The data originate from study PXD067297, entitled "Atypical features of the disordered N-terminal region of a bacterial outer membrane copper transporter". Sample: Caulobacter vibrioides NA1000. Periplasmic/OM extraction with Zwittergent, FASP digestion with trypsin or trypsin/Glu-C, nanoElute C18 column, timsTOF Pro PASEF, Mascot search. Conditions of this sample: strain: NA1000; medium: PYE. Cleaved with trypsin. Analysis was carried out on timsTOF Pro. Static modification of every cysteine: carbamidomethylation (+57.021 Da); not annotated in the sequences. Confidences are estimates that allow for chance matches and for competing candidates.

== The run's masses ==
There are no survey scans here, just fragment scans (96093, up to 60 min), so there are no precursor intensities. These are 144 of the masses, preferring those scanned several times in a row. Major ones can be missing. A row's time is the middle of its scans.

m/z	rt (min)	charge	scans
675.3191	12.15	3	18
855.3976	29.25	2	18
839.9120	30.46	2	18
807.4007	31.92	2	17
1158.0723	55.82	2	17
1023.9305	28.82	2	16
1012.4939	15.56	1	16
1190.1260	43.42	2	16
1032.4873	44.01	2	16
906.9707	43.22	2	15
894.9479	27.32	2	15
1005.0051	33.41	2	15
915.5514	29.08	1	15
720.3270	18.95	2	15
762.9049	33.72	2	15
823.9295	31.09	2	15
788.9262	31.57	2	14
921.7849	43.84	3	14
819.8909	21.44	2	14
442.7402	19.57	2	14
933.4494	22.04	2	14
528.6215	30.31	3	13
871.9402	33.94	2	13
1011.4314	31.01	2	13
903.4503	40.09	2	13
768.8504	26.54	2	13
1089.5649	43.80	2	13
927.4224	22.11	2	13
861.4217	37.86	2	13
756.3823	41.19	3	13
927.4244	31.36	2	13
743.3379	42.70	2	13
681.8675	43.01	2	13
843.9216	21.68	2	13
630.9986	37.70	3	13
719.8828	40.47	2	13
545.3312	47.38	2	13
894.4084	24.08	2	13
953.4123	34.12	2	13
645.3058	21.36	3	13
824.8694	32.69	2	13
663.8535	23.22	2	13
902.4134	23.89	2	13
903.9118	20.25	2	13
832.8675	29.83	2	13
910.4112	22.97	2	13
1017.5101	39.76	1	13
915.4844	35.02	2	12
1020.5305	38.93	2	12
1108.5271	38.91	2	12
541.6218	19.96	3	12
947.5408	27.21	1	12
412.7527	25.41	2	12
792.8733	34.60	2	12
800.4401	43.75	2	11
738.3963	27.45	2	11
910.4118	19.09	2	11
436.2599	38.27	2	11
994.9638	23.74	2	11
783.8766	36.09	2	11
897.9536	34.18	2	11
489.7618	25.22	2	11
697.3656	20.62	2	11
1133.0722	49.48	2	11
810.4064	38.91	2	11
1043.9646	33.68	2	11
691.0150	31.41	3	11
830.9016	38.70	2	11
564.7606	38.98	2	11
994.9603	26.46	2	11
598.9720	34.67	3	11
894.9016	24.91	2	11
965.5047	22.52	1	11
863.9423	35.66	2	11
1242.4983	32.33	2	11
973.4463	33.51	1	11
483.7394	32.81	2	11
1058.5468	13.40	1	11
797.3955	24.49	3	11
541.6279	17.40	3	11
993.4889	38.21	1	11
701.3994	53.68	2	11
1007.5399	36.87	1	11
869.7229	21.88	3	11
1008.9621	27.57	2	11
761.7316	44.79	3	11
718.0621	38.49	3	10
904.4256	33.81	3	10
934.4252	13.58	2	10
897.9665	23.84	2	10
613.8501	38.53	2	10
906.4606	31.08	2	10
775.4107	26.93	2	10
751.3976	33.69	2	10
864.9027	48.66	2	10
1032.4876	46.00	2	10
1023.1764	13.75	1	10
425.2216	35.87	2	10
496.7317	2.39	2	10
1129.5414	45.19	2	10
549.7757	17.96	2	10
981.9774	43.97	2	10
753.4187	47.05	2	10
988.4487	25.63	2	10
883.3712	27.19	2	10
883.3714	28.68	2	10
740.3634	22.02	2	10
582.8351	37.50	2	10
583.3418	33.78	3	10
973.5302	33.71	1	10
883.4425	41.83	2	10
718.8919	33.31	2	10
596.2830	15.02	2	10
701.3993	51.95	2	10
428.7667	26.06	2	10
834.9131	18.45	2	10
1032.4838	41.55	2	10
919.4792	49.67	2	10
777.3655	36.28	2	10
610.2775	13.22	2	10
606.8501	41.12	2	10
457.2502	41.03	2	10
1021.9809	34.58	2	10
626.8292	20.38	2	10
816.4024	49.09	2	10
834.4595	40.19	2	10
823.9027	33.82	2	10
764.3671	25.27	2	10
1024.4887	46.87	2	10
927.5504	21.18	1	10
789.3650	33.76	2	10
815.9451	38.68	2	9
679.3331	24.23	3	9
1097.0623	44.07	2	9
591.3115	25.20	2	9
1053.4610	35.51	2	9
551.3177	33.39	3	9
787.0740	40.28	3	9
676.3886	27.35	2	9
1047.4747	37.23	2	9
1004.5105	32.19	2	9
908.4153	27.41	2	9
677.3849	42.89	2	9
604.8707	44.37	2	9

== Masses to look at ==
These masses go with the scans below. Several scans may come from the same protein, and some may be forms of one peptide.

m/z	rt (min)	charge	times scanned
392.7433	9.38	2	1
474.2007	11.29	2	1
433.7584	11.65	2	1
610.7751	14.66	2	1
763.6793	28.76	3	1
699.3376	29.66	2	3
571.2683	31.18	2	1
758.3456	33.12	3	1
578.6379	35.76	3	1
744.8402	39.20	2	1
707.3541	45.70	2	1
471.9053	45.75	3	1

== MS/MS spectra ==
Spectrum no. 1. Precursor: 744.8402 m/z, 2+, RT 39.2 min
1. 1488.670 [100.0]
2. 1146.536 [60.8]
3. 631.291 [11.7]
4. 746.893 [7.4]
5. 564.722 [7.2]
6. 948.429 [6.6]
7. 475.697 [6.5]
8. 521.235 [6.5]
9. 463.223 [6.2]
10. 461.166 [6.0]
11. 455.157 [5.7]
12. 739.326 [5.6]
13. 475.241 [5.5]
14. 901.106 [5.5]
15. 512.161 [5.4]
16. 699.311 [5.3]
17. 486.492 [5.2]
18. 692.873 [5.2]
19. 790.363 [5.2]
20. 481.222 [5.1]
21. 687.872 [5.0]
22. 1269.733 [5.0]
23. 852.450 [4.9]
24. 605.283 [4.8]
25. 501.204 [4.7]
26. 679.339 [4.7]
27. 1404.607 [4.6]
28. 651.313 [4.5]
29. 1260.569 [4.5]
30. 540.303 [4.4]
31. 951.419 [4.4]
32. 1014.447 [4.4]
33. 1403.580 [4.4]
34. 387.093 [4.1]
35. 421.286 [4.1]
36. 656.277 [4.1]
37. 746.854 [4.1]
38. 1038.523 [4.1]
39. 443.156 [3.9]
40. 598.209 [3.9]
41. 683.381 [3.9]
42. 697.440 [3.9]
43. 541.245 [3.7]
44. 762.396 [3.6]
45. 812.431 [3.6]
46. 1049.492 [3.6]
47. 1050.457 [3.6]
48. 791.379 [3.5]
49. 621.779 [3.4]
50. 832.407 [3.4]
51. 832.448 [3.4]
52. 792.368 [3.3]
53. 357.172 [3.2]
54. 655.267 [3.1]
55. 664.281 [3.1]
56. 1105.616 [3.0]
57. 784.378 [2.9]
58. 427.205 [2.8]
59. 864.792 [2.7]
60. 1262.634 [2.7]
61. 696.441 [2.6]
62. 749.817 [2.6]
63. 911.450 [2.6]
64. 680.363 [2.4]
Leading candidate: PMNPTSAWENWR
Match confidence: 0.99
Protein: Methyltransferase (CCNA_00558, A0A0H3C502)
Labelled peaks: {"475.241": "y3", "790.363": "y5", "948.429": "y7", "1049.492": "y8", "1146.536": "y9", "1260.569": "y10", "541.245": "b5", "699.311": "b7", "1014.447": "b9", "621.779": "y10-H2O++", "1488.670": "p"}

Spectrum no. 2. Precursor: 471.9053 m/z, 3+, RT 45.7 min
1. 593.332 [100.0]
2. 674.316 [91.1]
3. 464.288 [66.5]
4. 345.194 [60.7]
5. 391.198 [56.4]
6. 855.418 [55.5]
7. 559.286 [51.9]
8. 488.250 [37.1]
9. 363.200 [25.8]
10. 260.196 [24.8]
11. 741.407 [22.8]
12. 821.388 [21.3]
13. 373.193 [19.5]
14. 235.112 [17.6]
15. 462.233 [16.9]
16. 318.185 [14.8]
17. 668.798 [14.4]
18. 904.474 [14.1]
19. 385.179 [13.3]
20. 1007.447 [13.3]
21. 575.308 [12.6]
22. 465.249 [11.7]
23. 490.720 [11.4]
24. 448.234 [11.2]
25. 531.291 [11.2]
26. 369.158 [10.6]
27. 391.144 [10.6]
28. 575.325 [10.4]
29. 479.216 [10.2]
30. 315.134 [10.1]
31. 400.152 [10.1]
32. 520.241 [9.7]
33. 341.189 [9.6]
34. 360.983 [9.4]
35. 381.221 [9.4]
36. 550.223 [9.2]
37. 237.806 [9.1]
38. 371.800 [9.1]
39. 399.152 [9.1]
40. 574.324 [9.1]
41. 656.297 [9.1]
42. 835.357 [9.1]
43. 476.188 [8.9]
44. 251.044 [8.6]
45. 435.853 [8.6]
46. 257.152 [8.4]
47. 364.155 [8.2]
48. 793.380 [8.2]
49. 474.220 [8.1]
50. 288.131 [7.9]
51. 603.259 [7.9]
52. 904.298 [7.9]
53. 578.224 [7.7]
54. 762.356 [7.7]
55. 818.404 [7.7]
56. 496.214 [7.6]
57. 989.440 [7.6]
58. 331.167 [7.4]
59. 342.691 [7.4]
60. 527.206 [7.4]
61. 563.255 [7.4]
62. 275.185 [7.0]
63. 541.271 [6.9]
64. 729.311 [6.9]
Leading candidate: KFDPADFEGFLK
Match confidence: 0.99
Protein: DUF72 domain-containing protein (CCNA_03207, A0A0H3CBQ6)
Labelled peaks: {"260.196": "y2", "464.288": "y4", "593.332": "y5", "855.418": "y7", "391.198": "b3", "488.250": "b4", "559.286": "b5", "674.316": "b6", "821.388": "b7", "1007.447": "b9", "575.325": "y5-H2O", "373.193": "b3-H2O", "541.271": "b5-H2O", "656.297": "b6-H2O", "989.440": "b9-H2O", "363.200": "a3", "531.291": "a5", "399.152": "int. DPAD"}

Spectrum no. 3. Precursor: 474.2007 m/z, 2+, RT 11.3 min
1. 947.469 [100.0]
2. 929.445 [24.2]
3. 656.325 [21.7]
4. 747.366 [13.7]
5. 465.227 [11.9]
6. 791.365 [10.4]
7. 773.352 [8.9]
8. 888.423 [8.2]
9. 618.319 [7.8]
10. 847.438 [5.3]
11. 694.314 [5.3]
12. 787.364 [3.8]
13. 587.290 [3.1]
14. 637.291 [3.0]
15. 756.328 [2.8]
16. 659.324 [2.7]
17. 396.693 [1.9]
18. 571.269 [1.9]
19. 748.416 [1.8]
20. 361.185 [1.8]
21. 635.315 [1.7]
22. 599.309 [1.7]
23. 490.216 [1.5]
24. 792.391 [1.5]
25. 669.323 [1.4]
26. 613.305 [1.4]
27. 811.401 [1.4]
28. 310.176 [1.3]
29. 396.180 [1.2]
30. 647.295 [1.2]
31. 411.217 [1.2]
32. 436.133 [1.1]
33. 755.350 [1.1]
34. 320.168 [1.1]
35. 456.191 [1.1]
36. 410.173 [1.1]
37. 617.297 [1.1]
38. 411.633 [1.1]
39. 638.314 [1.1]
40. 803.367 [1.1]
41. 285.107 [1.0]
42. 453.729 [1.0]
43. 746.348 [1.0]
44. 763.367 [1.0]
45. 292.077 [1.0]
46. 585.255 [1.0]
Leading candidate: CMGSTTYK
Match confidence: 0.90
Protein: ATP-dependent clp protease ATP-binding subunit ClpA (clpA, A0A0H3C9D6)
Labelled peaks: {"310.176": "y2", "411.217": "y3", "599.309": "y5", "656.325": "y6", "787.364": "y7", "292.077": "b2", "436.133": "b4", "638.314": "y6-H2O"}
Likely interfering peptide: RPGFEADR (2+, m/z 474.24): y3 361.185, b5 587.290, y5 637.291, y6 694.314, b7 773.352, y7 791.365

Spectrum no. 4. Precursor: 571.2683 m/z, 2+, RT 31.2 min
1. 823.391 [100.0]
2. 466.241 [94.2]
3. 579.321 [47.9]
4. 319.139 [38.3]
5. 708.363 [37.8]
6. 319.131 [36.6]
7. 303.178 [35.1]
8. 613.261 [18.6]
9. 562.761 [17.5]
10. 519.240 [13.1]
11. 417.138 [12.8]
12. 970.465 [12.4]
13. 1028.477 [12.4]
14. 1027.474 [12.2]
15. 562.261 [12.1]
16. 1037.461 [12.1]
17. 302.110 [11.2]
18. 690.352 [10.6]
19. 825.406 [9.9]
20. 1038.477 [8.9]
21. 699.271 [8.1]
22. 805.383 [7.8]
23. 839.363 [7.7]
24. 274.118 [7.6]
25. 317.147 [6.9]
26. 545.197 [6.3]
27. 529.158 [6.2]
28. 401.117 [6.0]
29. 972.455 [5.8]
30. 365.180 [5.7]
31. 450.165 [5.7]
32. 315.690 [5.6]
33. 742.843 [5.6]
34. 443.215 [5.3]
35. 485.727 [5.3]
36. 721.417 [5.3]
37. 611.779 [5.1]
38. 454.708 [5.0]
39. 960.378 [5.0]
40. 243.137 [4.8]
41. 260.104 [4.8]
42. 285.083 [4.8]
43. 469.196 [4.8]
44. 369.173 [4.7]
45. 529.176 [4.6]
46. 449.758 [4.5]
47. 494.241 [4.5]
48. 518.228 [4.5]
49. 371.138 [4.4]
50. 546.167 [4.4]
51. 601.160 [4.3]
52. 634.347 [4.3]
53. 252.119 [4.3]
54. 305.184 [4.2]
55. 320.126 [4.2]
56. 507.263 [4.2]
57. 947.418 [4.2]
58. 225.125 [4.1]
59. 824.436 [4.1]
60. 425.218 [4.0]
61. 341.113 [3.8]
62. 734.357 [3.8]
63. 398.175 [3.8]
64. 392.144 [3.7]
Leading candidate: NGFDELYGAR
Match confidence: 0.99
Protein: ATP-dependent clp protease ATP-binding subunit ClpA (clpA, A0A0H3C9D6)
Labelled peaks: {"303.178": "y3", "466.241": "y4", "579.321": "y5", "708.363": "y6", "823.391": "y7", "970.465": "y8", "485.727": "y8++", "1027.474": "y9", "319.139": "b3", "839.363": "b7", "690.352": "y6-H2O", "805.383": "y7-H2O", "302.110": "b3-NH3", "417.138": "b4-NH3", "545.197": "b5-H2O", "562.261": "p-H2O++", "562.761": "p-NH3++", "392.144": "int. FDE", "1028.477": "y9 iso1"}

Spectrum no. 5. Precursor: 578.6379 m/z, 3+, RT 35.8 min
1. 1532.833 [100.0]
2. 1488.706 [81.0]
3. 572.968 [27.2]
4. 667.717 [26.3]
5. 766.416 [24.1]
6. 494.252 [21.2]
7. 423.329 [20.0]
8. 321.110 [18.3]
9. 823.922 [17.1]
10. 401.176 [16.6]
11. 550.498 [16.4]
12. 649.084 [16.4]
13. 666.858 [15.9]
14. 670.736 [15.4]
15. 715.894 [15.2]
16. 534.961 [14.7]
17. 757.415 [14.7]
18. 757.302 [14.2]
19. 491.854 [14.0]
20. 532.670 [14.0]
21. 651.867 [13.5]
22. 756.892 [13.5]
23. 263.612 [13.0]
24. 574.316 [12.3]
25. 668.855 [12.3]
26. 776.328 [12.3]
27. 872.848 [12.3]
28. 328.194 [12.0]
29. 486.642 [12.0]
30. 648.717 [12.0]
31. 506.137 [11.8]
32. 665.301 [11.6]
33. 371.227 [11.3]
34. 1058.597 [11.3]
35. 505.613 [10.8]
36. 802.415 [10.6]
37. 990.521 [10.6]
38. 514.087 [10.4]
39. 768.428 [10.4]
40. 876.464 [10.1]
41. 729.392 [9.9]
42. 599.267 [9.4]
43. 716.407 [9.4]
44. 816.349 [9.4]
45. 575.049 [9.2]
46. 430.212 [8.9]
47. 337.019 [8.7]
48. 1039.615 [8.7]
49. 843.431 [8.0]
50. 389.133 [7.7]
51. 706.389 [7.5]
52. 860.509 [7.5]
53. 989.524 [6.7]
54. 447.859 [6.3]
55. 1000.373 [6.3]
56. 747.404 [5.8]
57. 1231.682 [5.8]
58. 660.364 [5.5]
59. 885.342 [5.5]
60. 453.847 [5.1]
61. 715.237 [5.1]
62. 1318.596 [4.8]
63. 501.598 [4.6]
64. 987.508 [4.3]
Leading candidate: SDTEALKELESDLKR
Match confidence: 0.90
Protein: ATP-dependent clp protease ATP-binding subunit ClpA (clpA, A0A0H3C9D6)
Labelled peaks: {"747.404": "y6", "989.524": "y8", "715.894": "y12++", "766.416": "y13++", "823.922": "y14++", "494.252": "b9++", "1318.596": "b12", "729.392": "y6-H2O", "757.415": "y13-H2O++", "599.267": "b6-H2O"}

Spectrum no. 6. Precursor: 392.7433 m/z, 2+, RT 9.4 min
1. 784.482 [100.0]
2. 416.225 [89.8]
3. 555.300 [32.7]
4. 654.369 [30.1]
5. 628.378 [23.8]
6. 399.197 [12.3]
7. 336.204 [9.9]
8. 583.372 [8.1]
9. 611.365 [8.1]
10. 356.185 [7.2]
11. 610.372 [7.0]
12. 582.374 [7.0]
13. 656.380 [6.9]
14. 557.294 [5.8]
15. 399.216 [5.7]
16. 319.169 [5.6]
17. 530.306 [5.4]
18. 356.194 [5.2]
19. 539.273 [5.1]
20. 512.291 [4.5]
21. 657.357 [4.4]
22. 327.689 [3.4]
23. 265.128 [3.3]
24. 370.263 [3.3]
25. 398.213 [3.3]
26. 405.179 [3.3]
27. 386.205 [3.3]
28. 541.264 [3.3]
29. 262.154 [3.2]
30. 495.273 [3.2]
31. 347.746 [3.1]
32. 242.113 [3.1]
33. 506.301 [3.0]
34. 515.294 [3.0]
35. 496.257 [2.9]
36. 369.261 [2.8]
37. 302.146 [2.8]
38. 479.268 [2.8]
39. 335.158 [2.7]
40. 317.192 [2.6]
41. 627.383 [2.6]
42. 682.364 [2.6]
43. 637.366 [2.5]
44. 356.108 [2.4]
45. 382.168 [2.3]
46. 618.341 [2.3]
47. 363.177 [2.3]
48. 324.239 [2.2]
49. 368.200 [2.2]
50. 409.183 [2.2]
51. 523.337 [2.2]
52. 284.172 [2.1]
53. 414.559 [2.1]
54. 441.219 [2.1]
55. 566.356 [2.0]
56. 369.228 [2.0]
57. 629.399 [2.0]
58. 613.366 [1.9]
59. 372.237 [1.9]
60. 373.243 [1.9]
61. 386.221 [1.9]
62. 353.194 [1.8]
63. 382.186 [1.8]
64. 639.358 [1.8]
Leading candidate: LVRPGSR
Match confidence: 0.98
Protein: Methyltransferase (CCNA_00558, A0A0H3C502)
Labelled peaks: {"262.154": "y2", "319.169": "y3", "416.225": "y4", "336.204": "y6++", "369.261": "b3", "523.337": "b5", "610.372": "b6", "302.146": "y3-NH3", "398.213": "y4-H2O", "399.197": "y4-NH3", "555.300": "y5-NH3", "654.369": "y6-NH3", "327.689": "y6-NH3++", "506.301": "b5-NH3", "582.374": "a6", "784.482": "p", "242.113": "int. PGS"}

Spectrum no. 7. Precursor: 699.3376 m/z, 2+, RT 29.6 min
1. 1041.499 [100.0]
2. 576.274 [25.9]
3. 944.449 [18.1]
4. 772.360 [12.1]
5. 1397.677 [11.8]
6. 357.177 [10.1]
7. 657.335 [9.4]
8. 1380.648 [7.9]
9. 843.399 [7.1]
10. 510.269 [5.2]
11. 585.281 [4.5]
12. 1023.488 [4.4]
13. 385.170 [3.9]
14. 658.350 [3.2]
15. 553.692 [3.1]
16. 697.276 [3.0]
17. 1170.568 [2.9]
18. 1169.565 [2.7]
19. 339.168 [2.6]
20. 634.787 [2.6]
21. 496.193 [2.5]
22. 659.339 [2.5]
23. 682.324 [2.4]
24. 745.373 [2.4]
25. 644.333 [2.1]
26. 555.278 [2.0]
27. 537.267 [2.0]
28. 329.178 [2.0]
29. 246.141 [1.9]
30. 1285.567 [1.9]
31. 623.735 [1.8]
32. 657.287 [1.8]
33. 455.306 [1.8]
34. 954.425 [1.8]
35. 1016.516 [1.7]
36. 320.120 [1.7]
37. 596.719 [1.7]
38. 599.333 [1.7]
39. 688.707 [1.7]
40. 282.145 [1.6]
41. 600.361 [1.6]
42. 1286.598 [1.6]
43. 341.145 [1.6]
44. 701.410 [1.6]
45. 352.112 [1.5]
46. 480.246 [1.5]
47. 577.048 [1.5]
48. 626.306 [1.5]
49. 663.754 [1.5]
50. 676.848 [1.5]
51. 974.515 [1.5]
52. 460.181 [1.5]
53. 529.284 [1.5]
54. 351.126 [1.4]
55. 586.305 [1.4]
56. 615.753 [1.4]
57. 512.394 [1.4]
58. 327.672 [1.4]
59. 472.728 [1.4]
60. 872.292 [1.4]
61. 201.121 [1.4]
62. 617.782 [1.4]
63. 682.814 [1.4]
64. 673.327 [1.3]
Leading candidate: IDQPTADFTYAR
Match confidence: 0.99
Protein: DUF72 domain-containing protein (CCNA_03207, A0A0H3CBQ6)
Labelled peaks: {"510.269": "y4", "657.335": "y5", "772.360": "y6", "843.399": "y7", "944.449": "y8", "472.728": "y8++", "1041.499": "y9", "1169.565": "y10", "585.281": "y10++", "357.177": "b3", "555.278": "b5", "626.306": "b6", "1023.488": "y9-H2O", "576.274": "y10-H2O++", "339.168": "b3-H2O", "537.267": "b5-H2O", "201.121": "a2", "329.178": "a3", "1397.677": "p", "341.145": "int. DQP", "385.170": "int. PTAD", "1170.568": "y10 iso1"}

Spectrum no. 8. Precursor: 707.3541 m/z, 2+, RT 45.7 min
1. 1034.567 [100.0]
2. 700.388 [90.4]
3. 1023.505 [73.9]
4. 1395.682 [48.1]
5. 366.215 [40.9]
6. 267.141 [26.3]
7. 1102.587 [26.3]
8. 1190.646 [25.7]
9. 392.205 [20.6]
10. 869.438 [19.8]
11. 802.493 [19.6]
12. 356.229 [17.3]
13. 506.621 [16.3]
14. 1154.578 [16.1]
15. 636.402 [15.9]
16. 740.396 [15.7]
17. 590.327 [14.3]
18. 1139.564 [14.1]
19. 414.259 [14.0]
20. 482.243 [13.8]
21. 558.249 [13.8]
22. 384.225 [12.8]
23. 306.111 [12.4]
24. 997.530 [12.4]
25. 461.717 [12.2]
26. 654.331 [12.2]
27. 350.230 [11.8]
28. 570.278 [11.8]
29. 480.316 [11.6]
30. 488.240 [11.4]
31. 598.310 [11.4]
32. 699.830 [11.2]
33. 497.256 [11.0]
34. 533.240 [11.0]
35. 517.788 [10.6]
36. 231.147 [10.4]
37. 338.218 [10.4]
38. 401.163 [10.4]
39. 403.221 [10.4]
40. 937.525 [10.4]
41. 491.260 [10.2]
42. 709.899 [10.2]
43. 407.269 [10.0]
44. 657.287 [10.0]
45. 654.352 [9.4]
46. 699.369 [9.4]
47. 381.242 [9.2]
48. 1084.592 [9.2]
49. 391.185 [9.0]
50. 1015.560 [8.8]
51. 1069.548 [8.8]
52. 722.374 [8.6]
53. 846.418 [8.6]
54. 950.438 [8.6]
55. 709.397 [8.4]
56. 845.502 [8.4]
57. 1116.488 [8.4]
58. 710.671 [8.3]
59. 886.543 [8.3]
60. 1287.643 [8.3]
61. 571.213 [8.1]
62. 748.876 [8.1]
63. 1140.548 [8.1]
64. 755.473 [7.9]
Leading candidate: KFDPADFEGFLK
Match confidence: 0.90
Protein: DUF72 domain-containing protein (CCNA_03207, A0A0H3CBQ6)
Labelled peaks: {"407.269": "y3", "740.396": "y6", "1023.505": "y9", "950.438": "b8", "722.374": "y6-H2O", "657.287": "b6-NH3"}

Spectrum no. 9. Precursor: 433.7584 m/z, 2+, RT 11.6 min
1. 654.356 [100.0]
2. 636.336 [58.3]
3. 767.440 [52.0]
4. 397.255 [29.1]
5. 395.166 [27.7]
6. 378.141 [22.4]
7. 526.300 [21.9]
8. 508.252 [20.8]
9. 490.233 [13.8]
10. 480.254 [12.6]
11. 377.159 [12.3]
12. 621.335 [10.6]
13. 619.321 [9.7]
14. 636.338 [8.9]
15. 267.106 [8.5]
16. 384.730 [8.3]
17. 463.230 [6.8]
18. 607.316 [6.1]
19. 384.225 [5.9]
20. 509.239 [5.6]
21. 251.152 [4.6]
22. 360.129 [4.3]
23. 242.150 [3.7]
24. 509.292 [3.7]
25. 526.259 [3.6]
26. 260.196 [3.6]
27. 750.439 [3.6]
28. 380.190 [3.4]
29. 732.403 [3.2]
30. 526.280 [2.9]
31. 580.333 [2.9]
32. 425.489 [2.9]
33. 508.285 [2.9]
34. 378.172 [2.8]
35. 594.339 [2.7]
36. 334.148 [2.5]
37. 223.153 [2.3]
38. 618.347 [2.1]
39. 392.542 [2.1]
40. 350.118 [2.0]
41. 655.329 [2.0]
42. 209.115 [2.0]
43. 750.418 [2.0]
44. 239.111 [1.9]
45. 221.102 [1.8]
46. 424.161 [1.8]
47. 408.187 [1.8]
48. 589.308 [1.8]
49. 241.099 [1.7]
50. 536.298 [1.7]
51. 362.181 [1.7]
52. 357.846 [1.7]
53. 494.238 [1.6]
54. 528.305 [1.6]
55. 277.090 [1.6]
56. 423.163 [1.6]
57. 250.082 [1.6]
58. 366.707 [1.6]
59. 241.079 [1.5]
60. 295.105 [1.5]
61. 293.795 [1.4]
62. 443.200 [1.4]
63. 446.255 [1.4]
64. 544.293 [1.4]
Leading candidate: VIQEHIK
Match confidence: 0.99
Protein: ATP-dependent clp protease ATP-binding subunit ClpA (clpA, A0A0H3C9D6)
Labelled peaks: {"260.196": "y2", "397.255": "y3", "526.300": "y4", "654.356": "y5", "767.440": "y6", "384.225": "y6++", "607.316": "b5", "508.285": "y4-H2O", "750.418": "y6-NH3", "589.308": "b5-H2O", "223.153": "int. HI-CO", "239.111": "int. EH-CO", "242.150": "int. IQ", "251.152": "int. HI", "267.106": "int. EH", "362.181": "int. EHI-H2O", "377.159": "int. QEH-H2O", "380.190": "int. EHI", "395.166": "int. QEH", "508.252": "int. IQEH"}

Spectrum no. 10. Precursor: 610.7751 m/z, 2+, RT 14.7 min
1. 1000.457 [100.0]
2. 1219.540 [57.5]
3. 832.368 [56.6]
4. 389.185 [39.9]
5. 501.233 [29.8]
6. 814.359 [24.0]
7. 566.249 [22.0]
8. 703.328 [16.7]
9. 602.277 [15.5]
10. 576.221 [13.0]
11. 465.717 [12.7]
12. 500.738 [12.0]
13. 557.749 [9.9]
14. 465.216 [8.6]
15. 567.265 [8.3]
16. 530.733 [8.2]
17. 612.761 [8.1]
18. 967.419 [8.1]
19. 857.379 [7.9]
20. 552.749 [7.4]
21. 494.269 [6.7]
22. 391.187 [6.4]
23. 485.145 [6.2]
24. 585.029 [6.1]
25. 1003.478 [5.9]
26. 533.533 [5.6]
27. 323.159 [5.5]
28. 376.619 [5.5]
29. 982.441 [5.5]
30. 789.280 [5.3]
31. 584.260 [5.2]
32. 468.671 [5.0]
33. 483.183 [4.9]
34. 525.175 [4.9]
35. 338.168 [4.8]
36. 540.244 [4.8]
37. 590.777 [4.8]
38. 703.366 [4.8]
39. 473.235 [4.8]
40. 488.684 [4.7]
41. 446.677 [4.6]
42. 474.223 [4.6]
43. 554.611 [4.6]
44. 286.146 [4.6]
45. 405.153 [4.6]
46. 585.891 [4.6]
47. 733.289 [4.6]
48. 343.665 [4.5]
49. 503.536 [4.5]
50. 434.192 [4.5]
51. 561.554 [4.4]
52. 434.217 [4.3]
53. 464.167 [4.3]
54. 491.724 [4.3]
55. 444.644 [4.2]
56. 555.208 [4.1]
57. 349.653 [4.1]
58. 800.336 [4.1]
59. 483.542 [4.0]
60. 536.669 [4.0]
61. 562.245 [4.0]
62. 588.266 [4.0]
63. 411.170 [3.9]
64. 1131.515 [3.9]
Leading candidate: AGKTDETEPAMA
Match confidence: 0.99
Protein: ATP-dependent clp protease ATP-binding subunit ClpA (clpA, A0A0H3C9D6)
Labelled peaks: {"389.185": "y4", "473.235": "b5", "602.277": "b6", "703.328": "b7", "832.368": "b8", "465.216": "b9++", "1000.457": "b10", "500.738": "b10++", "1131.515": "b11", "566.249": "b11++", "584.260": "b6-H2O", "814.359": "b8-H2O", "982.441": "b10-H2O", "491.724": "b10-H2O++", "557.749": "b11-NH3++", "474.223": "int. KTDE"}

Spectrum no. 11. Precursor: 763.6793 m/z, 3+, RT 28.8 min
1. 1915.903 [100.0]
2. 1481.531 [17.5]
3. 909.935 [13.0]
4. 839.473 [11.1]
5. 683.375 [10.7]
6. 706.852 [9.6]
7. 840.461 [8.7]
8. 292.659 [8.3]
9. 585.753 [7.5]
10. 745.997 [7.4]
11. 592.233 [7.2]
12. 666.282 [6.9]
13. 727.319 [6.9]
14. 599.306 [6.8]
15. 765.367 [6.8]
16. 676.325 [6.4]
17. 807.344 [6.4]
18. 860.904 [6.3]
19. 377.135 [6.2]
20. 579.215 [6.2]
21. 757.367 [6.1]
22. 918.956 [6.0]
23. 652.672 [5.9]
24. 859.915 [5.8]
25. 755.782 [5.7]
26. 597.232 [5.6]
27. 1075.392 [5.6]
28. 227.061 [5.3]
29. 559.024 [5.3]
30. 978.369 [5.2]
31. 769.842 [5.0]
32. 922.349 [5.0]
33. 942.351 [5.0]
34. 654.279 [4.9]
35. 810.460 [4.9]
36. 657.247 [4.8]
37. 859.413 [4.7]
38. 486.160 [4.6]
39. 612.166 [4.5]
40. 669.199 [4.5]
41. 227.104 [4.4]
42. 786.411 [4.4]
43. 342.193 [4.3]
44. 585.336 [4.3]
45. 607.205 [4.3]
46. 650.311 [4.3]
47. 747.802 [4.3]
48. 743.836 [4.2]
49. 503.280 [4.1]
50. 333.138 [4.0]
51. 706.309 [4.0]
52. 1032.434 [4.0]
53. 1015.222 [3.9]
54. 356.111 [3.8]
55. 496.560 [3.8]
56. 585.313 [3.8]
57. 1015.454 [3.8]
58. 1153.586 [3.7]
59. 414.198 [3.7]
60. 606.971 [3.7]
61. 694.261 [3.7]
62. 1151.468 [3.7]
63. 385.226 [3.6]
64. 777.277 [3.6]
Leading candidate: EDEPTGM(ox)TSEELDGVVAQTHK
Match confidence: 0.90
Protein: DUF72 domain-containing protein (CCNA_03207, A0A0H3CBQ6)
Labelled peaks: {"385.226": "y3", "292.659": "y5++", "683.375": "y6", "342.193": "y6++", "839.473": "y8", "706.852": "y13++", "757.367": "y14++", "859.413": "y16++", "909.935": "y17++", "1915.903": "y18", "356.111": "b3-H2O", "1075.392": "b10-H2O", "859.915": "y16++ iso1"}

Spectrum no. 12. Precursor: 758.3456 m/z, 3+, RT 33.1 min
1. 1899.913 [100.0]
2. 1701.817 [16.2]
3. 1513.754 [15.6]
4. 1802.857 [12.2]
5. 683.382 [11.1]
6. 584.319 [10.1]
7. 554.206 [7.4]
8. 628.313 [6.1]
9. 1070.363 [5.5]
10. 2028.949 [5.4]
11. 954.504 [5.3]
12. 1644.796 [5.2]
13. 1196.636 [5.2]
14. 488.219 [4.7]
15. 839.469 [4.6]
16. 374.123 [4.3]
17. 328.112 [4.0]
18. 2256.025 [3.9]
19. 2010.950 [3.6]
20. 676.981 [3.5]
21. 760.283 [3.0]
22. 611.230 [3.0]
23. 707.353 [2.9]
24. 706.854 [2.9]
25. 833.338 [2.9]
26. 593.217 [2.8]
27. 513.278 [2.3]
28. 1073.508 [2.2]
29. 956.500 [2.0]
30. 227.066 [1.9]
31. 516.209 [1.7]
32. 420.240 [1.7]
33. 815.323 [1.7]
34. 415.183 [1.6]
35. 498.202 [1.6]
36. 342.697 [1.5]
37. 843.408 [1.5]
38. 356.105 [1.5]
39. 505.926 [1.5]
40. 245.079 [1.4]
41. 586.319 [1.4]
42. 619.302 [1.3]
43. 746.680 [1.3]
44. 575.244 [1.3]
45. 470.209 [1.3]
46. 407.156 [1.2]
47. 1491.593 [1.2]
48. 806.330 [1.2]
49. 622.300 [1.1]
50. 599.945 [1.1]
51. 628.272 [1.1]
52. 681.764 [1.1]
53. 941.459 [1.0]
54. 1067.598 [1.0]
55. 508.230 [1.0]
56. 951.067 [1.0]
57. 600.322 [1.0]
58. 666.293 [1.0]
Compared with scan 11, the neutral mass is about 16.00 Da lighter. Shared peaks include scan 11's y6, y8 and y13++. Moved by the same mass: scan 11's y18 to 1899.913.
Leading candidate: EDEPTGMTSEELDGVVAQTHK
Match confidence: 0.99
Protein: DUF72 domain-containing protein (CCNA_03207, A0A0H3CBQ6)
Labelled peaks: {"513.278": "y4", "584.319": "y5", "683.382": "y6", "839.469": "y8", "420.240": "y8++", "954.504": "y9", "1067.598": "y10", "1196.636": "y11", "706.854": "y13++", "1513.754": "y14", "1644.796": "y15", "1701.817": "y16", "1802.857": "y17", "1899.913": "y18", "2028.949": "y19", "245.079": "b2", "374.123": "b3", "760.283": "b7", "1491.593": "b14", "941.459": "y18-H2O++", "2010.950": "y19-H2O", "227.066": "b2-H2O", "356.105": "b3-H2O", "554.206": "b5-H2O", "611.230": "b6-H2O", "415.183": "int. ELDG", "488.219": "int. PTGMT", "707.353": "y13++ iso1"}

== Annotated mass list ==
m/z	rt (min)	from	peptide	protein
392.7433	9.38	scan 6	LVRPGSR	Methyltransferase (A0A0H3C502)
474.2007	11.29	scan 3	CMGSTTYK	clpA
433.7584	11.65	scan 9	VIQEHIK	clpA
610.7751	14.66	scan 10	AGKTDETEPAMA	clpA
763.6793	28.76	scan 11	EDEPTGM(ox)TSEELDGVVAQTHK	DUF72 domain-containing protein (A0A0H3CBQ6)
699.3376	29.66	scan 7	IDQPTADFTYAR	DUF72 domain-containing protein (A0A0H3CBQ6)
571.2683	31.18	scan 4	NGFDELYGAR	clpA
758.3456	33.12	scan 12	EDEPTGMTSEELDGVVAQTHK	DUF72 domain-containing protein (A0A0H3CBQ6)
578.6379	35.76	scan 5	SDTEALKELESDLKR	clpA
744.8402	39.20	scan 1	PMNPTSAWENWR	Methyltransferase (A0A0H3C502)
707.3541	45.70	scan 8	KFDPADFEGFLK	DUF72 domain-containing protein (A0A0H3CBQ6)
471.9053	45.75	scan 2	KFDPADFEGFLK	DUF72 domain-containing protein (A0A0H3CBQ6)

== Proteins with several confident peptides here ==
- Scans 1 and 6: 2 peptides of Methyltransferase (CCNA_00558, A0A0H3C502). These scans cover residues 15-21 and 181-192 of its 221 residues.
- Scans 2, 7, 8, 11 and 12: 3 peptides of DUF72 domain-containing protein (CCNA_03207, A0A0H3CBQ6). These scans cover residues 143-154, 206-217 and 223-243 of its 275 residues.
- Scans 3, 4, 5, 9 and 10: 5 peptides of ATP-dependent clp protease ATP-binding subunit ClpA (clpA, A0A0H3C9D6). These scans cover residues 330-337, 456-470, 705-714, 719-725 and 764-775 of its 776 residues.